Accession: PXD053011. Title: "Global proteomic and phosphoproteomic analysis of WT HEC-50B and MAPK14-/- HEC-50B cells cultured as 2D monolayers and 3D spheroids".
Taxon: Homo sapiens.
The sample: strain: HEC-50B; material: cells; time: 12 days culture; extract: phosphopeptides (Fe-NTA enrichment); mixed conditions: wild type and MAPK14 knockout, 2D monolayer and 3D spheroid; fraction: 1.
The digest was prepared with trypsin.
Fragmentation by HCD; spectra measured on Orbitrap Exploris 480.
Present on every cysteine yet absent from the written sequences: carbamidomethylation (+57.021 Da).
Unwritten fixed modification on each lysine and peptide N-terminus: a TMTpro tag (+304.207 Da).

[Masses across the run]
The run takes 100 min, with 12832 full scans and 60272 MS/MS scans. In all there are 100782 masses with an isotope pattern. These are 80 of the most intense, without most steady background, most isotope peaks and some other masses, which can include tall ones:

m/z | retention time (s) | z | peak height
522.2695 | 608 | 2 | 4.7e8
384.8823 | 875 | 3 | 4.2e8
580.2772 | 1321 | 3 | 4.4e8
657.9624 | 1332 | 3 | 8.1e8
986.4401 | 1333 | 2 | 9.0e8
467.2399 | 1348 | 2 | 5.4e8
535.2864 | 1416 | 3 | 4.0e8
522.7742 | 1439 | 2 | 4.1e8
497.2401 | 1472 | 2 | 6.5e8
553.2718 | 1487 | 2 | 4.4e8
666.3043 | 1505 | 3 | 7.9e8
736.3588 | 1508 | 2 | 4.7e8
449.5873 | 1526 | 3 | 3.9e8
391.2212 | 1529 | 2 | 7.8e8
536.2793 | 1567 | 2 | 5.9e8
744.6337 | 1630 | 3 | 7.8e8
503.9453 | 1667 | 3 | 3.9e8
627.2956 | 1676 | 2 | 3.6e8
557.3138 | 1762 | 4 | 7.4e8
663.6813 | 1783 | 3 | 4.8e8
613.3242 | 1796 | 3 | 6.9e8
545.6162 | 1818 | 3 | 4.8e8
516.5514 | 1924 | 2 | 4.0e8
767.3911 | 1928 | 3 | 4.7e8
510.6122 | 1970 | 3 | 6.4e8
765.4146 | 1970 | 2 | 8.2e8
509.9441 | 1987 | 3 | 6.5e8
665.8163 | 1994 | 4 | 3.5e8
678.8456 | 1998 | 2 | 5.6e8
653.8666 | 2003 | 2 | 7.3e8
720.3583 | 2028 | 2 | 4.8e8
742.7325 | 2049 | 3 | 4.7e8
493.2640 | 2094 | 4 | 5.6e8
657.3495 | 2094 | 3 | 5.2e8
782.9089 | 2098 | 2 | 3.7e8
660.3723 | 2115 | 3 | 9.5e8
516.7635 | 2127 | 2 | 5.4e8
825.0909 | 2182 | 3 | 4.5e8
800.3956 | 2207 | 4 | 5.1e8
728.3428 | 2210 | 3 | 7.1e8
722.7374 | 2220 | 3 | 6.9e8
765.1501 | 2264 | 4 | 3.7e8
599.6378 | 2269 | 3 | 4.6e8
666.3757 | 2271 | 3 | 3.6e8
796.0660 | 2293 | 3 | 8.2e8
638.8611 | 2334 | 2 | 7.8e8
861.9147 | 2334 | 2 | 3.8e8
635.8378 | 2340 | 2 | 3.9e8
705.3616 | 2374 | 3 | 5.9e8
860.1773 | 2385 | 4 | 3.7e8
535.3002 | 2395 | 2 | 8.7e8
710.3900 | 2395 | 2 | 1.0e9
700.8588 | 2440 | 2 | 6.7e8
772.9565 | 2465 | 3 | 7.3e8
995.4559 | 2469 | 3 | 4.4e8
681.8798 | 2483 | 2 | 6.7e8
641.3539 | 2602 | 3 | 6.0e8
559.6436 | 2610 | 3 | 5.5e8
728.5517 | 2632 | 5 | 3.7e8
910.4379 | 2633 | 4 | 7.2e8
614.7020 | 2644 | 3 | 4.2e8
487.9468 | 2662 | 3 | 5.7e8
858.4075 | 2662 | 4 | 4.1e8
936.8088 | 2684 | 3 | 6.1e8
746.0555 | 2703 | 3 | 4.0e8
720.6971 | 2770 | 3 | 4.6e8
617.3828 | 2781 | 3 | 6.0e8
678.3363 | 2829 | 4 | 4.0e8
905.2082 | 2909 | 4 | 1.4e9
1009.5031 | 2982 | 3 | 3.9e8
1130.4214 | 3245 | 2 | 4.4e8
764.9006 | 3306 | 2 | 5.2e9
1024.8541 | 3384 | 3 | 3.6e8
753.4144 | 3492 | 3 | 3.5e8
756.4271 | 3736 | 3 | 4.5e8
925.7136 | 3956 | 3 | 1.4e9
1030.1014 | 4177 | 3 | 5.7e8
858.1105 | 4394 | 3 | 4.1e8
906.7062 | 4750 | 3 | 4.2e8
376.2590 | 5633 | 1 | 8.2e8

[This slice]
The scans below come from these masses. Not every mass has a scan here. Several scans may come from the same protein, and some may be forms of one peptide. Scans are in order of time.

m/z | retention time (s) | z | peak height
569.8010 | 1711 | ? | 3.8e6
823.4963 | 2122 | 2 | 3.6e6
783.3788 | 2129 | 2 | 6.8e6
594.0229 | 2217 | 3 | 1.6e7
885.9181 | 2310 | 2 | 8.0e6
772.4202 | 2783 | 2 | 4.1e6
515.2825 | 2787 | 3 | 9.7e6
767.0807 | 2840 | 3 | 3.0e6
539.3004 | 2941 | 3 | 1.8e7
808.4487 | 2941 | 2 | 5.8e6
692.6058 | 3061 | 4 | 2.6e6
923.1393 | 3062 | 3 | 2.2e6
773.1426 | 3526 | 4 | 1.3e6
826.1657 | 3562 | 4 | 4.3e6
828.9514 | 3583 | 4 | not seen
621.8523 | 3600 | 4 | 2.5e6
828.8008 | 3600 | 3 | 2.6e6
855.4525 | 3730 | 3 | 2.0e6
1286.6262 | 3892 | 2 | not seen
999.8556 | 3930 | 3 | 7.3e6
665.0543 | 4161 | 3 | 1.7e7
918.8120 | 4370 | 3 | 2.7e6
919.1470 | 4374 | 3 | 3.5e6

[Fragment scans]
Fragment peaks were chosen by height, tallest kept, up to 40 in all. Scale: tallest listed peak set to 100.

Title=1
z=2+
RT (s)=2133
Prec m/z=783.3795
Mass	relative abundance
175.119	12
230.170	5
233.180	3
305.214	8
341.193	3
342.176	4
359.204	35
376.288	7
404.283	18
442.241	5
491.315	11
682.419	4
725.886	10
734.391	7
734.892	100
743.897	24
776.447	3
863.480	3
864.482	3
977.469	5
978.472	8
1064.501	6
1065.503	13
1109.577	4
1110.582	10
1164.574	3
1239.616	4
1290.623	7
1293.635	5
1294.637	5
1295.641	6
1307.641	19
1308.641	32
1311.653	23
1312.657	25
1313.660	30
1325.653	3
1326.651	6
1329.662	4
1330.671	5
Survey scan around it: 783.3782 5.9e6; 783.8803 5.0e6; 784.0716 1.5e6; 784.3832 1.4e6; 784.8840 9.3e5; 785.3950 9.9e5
Annotation: {"359.204": "y3", "404.283": "b1", "175.119": "y1", "491.315": "b2", "305.214": "tag ion", "734.391": "p-H3PO4 2+", "376.288": "a1", "1064.501": "y10-H3PO4", "442.241": "y4-H3PO4", "977.469": "y9-H3PO4", "1109.577": "b8-H3PO4", "342.176": "y3-NH3", "341.193": "y3-H2O", "776.447": "b5", "864.482": "b6 isotope", "863.480": "b6"}
Best match: VSPSTSYT[Phospho]PSR, 99%

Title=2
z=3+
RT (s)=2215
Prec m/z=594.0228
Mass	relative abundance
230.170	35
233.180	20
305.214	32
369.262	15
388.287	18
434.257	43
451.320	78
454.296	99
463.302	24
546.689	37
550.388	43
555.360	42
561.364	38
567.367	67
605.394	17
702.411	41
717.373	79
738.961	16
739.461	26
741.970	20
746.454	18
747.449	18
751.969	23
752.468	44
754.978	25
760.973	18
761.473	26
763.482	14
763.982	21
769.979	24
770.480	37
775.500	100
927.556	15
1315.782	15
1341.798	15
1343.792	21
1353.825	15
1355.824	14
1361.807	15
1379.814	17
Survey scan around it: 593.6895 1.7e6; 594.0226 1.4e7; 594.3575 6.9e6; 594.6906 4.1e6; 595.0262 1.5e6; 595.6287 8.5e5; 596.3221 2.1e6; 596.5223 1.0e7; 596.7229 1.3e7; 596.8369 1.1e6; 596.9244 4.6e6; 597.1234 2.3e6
Annotation: {"775.500": "y4", "454.296": "b3-H3PO4 2+", "451.320": "y1", "550.388": "y2", "561.364": "p-H3PO4 3+", "305.214": "tag ion", "369.262": "b1 2+"}
Best match: KTS[Phospho]PQVK, 98%

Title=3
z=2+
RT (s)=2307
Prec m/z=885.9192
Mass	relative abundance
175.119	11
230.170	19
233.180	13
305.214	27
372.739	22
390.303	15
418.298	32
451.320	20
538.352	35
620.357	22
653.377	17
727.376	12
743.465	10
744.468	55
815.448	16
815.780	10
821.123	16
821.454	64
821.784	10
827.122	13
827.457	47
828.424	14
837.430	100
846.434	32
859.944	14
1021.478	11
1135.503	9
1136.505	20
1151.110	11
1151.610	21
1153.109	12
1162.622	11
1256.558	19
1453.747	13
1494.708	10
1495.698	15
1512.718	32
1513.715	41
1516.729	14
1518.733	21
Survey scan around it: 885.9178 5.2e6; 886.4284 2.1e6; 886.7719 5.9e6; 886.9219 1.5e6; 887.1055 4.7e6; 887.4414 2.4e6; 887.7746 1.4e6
Annotation: {"837.430": "y5-H3PO4", "538.352": "y2", "418.298": "b1", "305.214": "tag ion", "620.357": "b3", "451.320": "y1", "653.377": "y3", "390.303": "a1", "1135.503": "b8-H3PO4"}
Best match: LSDSES[Phospho]DDSK, 45% or LSDS[Phospho]ESDDSK, 20%

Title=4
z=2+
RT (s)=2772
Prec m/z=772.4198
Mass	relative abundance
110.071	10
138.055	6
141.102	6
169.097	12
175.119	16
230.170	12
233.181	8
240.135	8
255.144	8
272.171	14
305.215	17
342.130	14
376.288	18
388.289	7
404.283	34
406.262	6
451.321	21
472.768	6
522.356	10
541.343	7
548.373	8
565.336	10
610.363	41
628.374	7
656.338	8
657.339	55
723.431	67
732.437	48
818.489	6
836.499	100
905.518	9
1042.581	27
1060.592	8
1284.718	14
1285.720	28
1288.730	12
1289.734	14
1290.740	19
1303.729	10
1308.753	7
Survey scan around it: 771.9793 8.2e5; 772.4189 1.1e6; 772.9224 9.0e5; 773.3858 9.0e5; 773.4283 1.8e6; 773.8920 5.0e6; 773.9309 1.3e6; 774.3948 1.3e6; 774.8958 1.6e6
Annotation: {"836.499": "y8", "723.431": "p-H3PO4 2+", "610.363": "b3-H3PO4", "404.283": "b1", "1042.581": "y10-H3PO4", "376.288": "a1", "305.215": "tag ion", "175.119": "y1", "272.171": "y2", "169.097": "int(PA)", "110.071": "imm H", "565.336": "int(PPASLV)", "905.518": "y9-H3PO4", "255.144": "y2-NH3", "541.343": "b2", "818.489": "y8-H2O", "141.102": "int(PA-CO)"}
Best match: VHS[Phospho]PPASLVPR, 95%

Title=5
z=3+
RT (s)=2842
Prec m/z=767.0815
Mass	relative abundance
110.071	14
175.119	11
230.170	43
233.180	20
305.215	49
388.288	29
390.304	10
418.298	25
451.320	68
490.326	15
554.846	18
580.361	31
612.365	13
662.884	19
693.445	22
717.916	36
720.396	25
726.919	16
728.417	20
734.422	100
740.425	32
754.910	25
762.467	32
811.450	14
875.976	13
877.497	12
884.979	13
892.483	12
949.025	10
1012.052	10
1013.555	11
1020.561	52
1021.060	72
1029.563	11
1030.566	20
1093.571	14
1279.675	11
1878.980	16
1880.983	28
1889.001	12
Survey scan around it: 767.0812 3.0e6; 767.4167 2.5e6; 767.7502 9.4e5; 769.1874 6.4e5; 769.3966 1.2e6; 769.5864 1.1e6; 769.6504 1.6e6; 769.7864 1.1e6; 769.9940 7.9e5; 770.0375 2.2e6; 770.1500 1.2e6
Annotation: {"734.422": "p-H3PO4 3+", "451.320": "y1", "305.215": "tag ion", "762.467": "y4-H3PO4", "580.361": "y2", "418.298": "b1", "754.910": "b8-H3PO4 2+", "720.396": "b7 2+", "693.445": "y3", "662.884": "b6 2+", "554.846": "b4 2+", "490.326": "b3 2+", "1093.571": "y7-H3PO4", "811.450": "b9-H3PO4 2+", "875.976": "b10-H3PO4 2+", "892.483": "y10-H3PO4 2+", "877.497": "y5-H3PO4", "390.304": "a1"}
Best match: IKEESEDS[Phospho]LEK, 99%

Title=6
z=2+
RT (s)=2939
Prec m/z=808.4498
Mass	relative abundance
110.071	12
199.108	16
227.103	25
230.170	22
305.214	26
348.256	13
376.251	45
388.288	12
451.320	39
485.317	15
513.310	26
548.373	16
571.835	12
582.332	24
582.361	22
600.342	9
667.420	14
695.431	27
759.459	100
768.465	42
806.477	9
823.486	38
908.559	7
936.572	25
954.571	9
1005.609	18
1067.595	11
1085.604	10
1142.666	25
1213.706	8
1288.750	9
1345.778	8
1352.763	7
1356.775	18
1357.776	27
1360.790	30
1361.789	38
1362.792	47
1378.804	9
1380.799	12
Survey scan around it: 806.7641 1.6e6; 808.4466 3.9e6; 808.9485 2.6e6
Annotation: {"759.459": "p-H3PO4 2+", "376.251": "b1", "451.320": "y1", "305.214": "tag ion", "513.310": "b2", "1142.666": "y7-H3PO4", "582.332": "b3-H3PO4", "582.361": "y2", "1005.609": "y6-H3PO4", "485.317": "a2", "348.256": "a1", "110.071": "imm H", "571.835": "y7-H3PO4 2+", "1067.595": "b7-H3PO4", "806.477": "y4-NH3"}
Best match: AHS[Phospho]IQIMK, 99%

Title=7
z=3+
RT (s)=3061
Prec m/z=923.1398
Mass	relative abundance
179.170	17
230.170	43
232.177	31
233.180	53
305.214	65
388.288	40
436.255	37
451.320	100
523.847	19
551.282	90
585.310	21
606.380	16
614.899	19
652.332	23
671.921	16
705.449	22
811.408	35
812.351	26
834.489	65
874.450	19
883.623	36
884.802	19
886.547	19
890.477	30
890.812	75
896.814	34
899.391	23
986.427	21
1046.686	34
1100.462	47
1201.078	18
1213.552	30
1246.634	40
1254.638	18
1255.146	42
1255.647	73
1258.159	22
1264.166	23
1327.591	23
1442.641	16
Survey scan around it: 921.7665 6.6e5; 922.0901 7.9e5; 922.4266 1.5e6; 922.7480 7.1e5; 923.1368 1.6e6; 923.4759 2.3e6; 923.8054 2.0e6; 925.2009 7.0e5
Annotation: {"451.320": "y1", "551.282": "b2", "890.812": "p-H3PO4 3+ isotope", "305.214": "tag ion", "1100.462": "b7", "436.255": "b1", "883.623": "y2", "1046.686": "y3", "1213.552": "b8", "890.477": "p-H3PO4 3+", "652.332": "b3", "899.391": "b5", "1327.591": "b9", "986.427": "b6", "523.847": "y3 2+", "614.899": "y5-H3PO4 2+", "671.921": "y6-H3PO4 2+"}
Best match: MDTCSSNLNNS[Phospho]IYKK, 99%

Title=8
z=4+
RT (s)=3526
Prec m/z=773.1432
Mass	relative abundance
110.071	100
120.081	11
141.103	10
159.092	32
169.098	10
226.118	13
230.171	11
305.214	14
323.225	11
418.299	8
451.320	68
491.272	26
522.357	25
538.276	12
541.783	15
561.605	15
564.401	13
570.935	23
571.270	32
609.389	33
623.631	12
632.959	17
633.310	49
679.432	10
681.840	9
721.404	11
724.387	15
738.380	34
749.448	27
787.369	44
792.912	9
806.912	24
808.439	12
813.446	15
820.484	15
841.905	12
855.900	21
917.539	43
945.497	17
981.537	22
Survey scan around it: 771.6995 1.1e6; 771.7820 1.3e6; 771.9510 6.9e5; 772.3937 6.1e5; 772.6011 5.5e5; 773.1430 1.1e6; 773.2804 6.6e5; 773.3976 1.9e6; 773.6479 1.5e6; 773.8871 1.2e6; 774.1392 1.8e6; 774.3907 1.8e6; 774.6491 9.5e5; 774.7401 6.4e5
Annotation: {"110.071": "imm H", "451.320": "y1", "633.310": "b10-H3PO4 2+", "787.369": "b12 2+", "917.539": "y7-CH4SO", "738.380": "b12-H3PO4 2+", "609.389": "y3", "159.092": "imm W", "571.270": "b13 3+ isotope", "749.448": "y5-CH4SO", "491.272": "y7 2+", "522.357": "y2", "806.912": "b13-H3PO4 2+", "570.935": "b13 3+", "981.537": "y7", "855.900": "b13 2+", "945.497": "b6", "632.959": "b14 3+", "813.446": "y5", "820.484": "y6-CH4SO", "541.783": "b7 2+", "305.214": "tag ion", "226.118": "int(PAG)", "808.439": "b5", "721.404": "b4", "169.098": "int(PA)", "141.103": "int(PA-CO)", "681.840": "b11-H3PO4 2+", "418.299": "b1"}
Best match: LSSESHHGGS[Phospho]PIHWVLPAGM[Oxidation]SAK, 99%

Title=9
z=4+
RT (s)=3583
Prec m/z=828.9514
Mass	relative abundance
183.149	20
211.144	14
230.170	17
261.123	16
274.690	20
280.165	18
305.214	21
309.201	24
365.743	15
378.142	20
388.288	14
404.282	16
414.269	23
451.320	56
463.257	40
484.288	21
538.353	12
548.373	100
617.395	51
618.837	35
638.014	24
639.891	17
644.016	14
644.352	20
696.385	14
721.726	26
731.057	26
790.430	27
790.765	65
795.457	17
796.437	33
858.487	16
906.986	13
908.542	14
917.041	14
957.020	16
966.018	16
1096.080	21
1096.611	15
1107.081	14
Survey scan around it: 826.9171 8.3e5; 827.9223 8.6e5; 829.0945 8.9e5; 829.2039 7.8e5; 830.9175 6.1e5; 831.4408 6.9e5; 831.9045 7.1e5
Annotation: {"548.373": "y2", "451.320": "y1", "617.395": "y3-H3PO4", "463.257": "y5 2+", "309.201": "y3-H3PO4 2+", "414.269": "y5-H3PO4 2+", "305.214": "tag ion", "274.690": "y2 2+", "378.142": "int(PLS[Phospho])", "644.352": "b11 3+ isotope", "639.891": "b6-H3PO4 2+", "365.743": "y4-H3PO4 2+", "644.016": "b11 3+", "906.986": "b10-H2O 2+"}
Best match: QSTKRS[Phospho]PQQTVPYVVPLS[Phospho]PK, 65% or QS[Phospho]TKRSPQQTVPYVVPLS[Phospho]PK, 15% or QST[Phospho]KRSPQQTVPYVVPLS[Phospho]PK, 5%

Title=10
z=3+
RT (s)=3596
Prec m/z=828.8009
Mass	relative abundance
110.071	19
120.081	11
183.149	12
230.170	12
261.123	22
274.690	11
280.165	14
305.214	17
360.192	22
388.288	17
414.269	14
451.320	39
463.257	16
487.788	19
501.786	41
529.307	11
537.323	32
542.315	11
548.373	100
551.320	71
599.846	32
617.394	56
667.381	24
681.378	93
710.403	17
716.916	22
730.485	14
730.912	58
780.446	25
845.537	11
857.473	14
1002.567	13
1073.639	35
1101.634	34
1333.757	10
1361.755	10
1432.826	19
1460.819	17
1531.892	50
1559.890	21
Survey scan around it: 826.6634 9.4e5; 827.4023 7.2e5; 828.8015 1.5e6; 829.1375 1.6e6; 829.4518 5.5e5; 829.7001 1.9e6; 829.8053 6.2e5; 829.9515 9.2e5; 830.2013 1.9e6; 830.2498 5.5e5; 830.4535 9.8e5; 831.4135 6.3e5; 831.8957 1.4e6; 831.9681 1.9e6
Annotation: {"548.373": "y2", "681.378": "b9 2+", "551.320": "b7 2+", "730.912": "b10 2+", "1531.892": "a11", "501.786": "b6 2+", "451.320": "y1", "1073.639": "a7", "1101.634": "b7", "599.846": "b8 2+", "780.446": "b11 2+", "360.192": "int(VPY)", "261.123": "int(PY)", "1559.890": "b11", "1432.826": "a10", "305.214": "tag ion", "1460.819": "b10", "463.257": "y5 2+", "414.269": "y5-H3PO4 2+", "730.485": "y4-H3PO4", "1002.567": "b6", "542.315": "b7-H2O 2+", "274.690": "y2 2+", "1333.757": "a9", "1361.755": "b9"}
Best match: RSPQQTVPYVVPLS[Phospho]PK, 99%

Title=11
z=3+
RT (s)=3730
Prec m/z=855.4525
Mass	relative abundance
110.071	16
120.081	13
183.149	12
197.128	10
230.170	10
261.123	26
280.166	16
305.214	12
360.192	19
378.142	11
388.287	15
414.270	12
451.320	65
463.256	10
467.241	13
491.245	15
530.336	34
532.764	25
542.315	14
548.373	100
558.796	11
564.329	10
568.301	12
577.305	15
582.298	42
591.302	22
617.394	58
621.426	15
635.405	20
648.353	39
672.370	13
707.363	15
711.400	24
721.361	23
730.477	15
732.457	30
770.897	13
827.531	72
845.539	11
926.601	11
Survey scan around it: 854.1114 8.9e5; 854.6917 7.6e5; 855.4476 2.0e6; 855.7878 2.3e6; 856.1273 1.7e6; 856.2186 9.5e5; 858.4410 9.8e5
Compared with scan 10, this peptide measures about 79.95 Da heavier. Shared peaks include scan 10's y1, y2 and y5 2+. Shifted by that mass, divided by the ion's charge: that scan's b7 2+ to 591.302, b9 2+ to 721.361, b10 2+ to 770.897.
Annotation: {"548.373": "y2", "827.531": "y5-H3PO4", "451.320": "y1", "617.394": "y3-H3PO4", "582.298": "b7-H2O 2+", "530.336": "b2-H3PO4", "261.123": "int(PY)", "532.764": "b6-H2O 2+", "721.361": "b9 2+", "591.302": "b7 2+", "360.192": "int(VPY)", "491.245": "b5 2+", "730.477": "y4-H3PO4", "707.363": "b3-H2O", "542.315": "b7-H3PO4 2+", "672.370": "b9-H3PO4 2+", "770.897": "b10 2+", "305.214": "tag ion", "414.270": "y5-H3PO4 2+", "378.142": "int(PLS[Phospho])", "926.601": "y6-H3PO4", "197.128": "int(VP)", "463.256": "y5 2+"}
Best match: RS[Phospho]PQQTVPYVVPLS[Phospho]PK, 98%

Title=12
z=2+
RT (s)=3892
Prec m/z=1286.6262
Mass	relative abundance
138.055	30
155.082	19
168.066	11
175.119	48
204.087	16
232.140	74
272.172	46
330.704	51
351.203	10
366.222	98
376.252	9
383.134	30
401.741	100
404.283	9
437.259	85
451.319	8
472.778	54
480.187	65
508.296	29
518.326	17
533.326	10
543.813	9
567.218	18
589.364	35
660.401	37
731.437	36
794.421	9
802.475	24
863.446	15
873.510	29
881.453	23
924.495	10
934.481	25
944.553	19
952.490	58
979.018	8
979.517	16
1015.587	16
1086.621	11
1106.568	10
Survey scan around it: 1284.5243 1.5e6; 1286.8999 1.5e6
Annotation: {"175.119": "y1", "660.401": "b5", "731.437": "b6", "589.364": "b4", "873.510": "b8", "802.475": "b7", "944.553": "b9", "518.326": "b3", "1015.587": "b10", "1086.621": "b11", "376.252": "b1"}
Best match: AAAAAAAAAAAPPAPPEGAS[Phospho]PGDSAR at M+1, 50% or AAAAAAAAAAAPPAPPEGASPGDS[Phospho]AR at M+1, 35%

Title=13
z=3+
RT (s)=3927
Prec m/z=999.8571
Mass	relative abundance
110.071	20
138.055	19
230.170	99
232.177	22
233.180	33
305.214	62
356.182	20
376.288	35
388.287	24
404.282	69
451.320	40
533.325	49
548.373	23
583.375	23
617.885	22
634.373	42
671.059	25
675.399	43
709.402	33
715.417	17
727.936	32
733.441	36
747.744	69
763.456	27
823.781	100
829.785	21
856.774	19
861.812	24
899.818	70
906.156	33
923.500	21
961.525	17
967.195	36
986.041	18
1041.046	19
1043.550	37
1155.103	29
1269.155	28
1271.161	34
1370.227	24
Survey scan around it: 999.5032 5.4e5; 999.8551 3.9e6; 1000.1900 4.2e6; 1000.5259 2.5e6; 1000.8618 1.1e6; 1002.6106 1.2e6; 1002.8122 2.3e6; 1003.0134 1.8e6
Annotation: {"404.282": "b1", "305.214": "tag ion", "533.325": "b2", "675.399": "b7-H3PO4 2+", "634.373": "b3", "967.195": "p-H3PO4 3+", "733.441": "b4", "376.288": "a1", "583.375": "b5 2+", "617.885": "b6-H3PO4 2+"}
Best match: VETVKS[Phospho]DNKDDDIDIDAI, 90%

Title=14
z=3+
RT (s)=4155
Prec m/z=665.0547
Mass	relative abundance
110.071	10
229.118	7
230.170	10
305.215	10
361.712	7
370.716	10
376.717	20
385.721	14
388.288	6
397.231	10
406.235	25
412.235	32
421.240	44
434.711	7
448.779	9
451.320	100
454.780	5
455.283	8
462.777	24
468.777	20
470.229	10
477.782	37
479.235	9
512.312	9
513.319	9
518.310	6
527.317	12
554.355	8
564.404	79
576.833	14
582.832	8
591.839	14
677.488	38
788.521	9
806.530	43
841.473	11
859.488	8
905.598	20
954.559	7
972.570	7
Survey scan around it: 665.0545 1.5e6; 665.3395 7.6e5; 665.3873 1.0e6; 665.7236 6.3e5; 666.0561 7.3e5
Annotation: {"451.320": "y1", "421.240": "y4 2+", "477.782": "y5 2+", "412.235": "y4-H2O 2+", "468.777": "y5-H2O 2+", "591.839": "y7 2+", "527.317": "y6 2+", "841.473": "y4", "305.215": "tag ion", "582.832": "y7-H2O 2+", "954.559": "y5", "518.310": "y6-H2O 2+"}
Best match: LVLT[Phospho]EVLFNEK, 35%

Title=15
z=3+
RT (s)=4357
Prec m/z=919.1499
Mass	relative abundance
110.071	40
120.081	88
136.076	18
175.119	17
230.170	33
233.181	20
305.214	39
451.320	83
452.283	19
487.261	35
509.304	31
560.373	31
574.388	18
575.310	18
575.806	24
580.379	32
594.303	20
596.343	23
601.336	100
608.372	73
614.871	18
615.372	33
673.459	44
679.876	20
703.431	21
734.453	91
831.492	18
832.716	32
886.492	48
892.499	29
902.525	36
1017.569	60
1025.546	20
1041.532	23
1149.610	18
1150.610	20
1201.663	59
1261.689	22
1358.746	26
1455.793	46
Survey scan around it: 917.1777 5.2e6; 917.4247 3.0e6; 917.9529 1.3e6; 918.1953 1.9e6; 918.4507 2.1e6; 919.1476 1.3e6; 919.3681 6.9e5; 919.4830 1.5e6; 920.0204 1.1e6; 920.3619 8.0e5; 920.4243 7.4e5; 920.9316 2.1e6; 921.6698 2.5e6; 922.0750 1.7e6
Annotation: {"601.336": "b9-H3PO4 2+", "734.453": "y3", "120.081": "imm F", "451.320": "y1", "608.372": "b3", "1017.569": "y6", "1201.663": "b9-H3PO4", "1455.793": "y10", "305.214": "tag ion", "580.379": "a3", "509.304": "b2", "1358.746": "y9", "1261.689": "y8", "679.876": "y9 2+", "452.283": "b1"}
Best match: FGVPAEGRT[Phospho]PPPFPGEPWK at M+1, 99%

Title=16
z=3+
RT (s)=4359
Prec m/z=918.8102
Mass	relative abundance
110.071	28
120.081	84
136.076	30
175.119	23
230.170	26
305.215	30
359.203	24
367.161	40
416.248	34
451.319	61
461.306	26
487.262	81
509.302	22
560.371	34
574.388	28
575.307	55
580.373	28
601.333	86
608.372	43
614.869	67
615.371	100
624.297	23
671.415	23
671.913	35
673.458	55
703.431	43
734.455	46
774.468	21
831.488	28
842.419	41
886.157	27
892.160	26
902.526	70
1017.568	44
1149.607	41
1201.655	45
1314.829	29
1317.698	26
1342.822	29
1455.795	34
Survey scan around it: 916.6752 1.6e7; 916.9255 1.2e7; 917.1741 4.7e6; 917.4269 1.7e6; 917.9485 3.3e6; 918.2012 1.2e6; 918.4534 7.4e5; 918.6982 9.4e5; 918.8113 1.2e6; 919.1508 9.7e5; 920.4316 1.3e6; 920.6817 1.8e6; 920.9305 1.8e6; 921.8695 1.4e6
Annotation: {"601.333": "b9-H3PO4 2+", "120.081": "imm F", "451.319": "y1", "734.455": "y3", "1201.655": "b9-H3PO4", "1017.568": "y6", "608.372": "b3", "1455.795": "y10", "305.215": "tag ion", "580.373": "a3", "886.157": "p-H3PO4 3+", "509.302": "b2"}
Best match: FGVPAEGRT[Phospho]PPPFPGEPWK, 90%

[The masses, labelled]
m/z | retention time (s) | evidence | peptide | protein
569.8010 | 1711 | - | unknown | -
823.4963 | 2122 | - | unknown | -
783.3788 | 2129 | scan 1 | VSPSTSYT[Phospho]PSR | MCMBP
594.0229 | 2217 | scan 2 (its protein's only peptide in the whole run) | KTS[Phospho]PQVK | NKAPD1 (rests on one peptide)
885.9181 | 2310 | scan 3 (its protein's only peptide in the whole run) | LSDSES[Phospho]DDSK (only a guess) | CBX3, if the peptide is right (rests on one peptide)
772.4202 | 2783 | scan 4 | VHS[Phospho]PPASLVPR | MCMBP
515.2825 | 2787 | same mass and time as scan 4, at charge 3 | VHS[Phospho]PPASLVPR | MCMBP
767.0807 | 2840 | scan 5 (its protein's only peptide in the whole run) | IKEESEDS[Phospho]LEK | TSHZ1 (rests on one peptide)
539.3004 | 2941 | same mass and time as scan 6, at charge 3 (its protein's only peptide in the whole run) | AHS[Phospho]IQIMK | RPL18A (rests on one peptide)
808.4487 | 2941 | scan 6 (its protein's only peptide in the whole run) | AHS[Phospho]IQIMK | RPL18A (rests on one peptide)
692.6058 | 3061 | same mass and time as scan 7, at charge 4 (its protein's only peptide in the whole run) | MDTCSSNLNNS[Phospho]IYKK | F2R (rests on one peptide)
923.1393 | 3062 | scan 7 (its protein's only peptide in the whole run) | MDTCSSNLNNS[Phospho]IYKK | F2R (rests on one peptide)
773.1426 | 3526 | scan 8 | LSSESHHGGS[Phospho]PIHWVLPAGM[Oxidation]SAK | YTHDC1
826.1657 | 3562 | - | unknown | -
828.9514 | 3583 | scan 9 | QSTKRS[Phospho]PQQTVPYVVPLS[Phospho]PK (site uncertain) | SCML2
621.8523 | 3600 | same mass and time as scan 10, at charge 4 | RSPQQTVPYVVPLS[Phospho]PK | SCML2
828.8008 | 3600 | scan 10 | RSPQQTVPYVVPLS[Phospho]PK | SCML2
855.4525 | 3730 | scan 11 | RS[Phospho]PQQTVPYVVPLS[Phospho]PK | SCML2
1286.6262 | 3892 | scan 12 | AAAAAAAAAAAPPAPPEGAS[Phospho]PGDSAR at M+1 (site uncertain) | CASKIN1
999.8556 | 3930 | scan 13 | VETVKS[Phospho]DNKDDDIDIDAI | EIF5
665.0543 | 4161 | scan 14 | LVLT[Phospho]EVLFNEK (only a guess) | EIF5, if the peptide is right
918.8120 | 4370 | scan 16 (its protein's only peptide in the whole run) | FGVPAEGRT[Phospho]PPPFPGEPWK | HSPB8 (rests on one peptide)
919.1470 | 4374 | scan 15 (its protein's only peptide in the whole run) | FGVPAEGRT[Phospho]PPPFPGEPWK at M+1 | HSPB8 (rests on one peptide)

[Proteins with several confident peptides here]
- Scans 1 and 4: 2 peptides of Mini-chromosome maintenance complex-binding protein (MCMBP, Q9BTE3). These scans cover residues 153-163 and 296-306 of its 642 residues.
- Scans 9, 10 and 11: 2 peptides of Sex comb on midleg-like protein 2 (SCML2, Q9UQR0). These scans cover residues 494-513 of its 700 residues.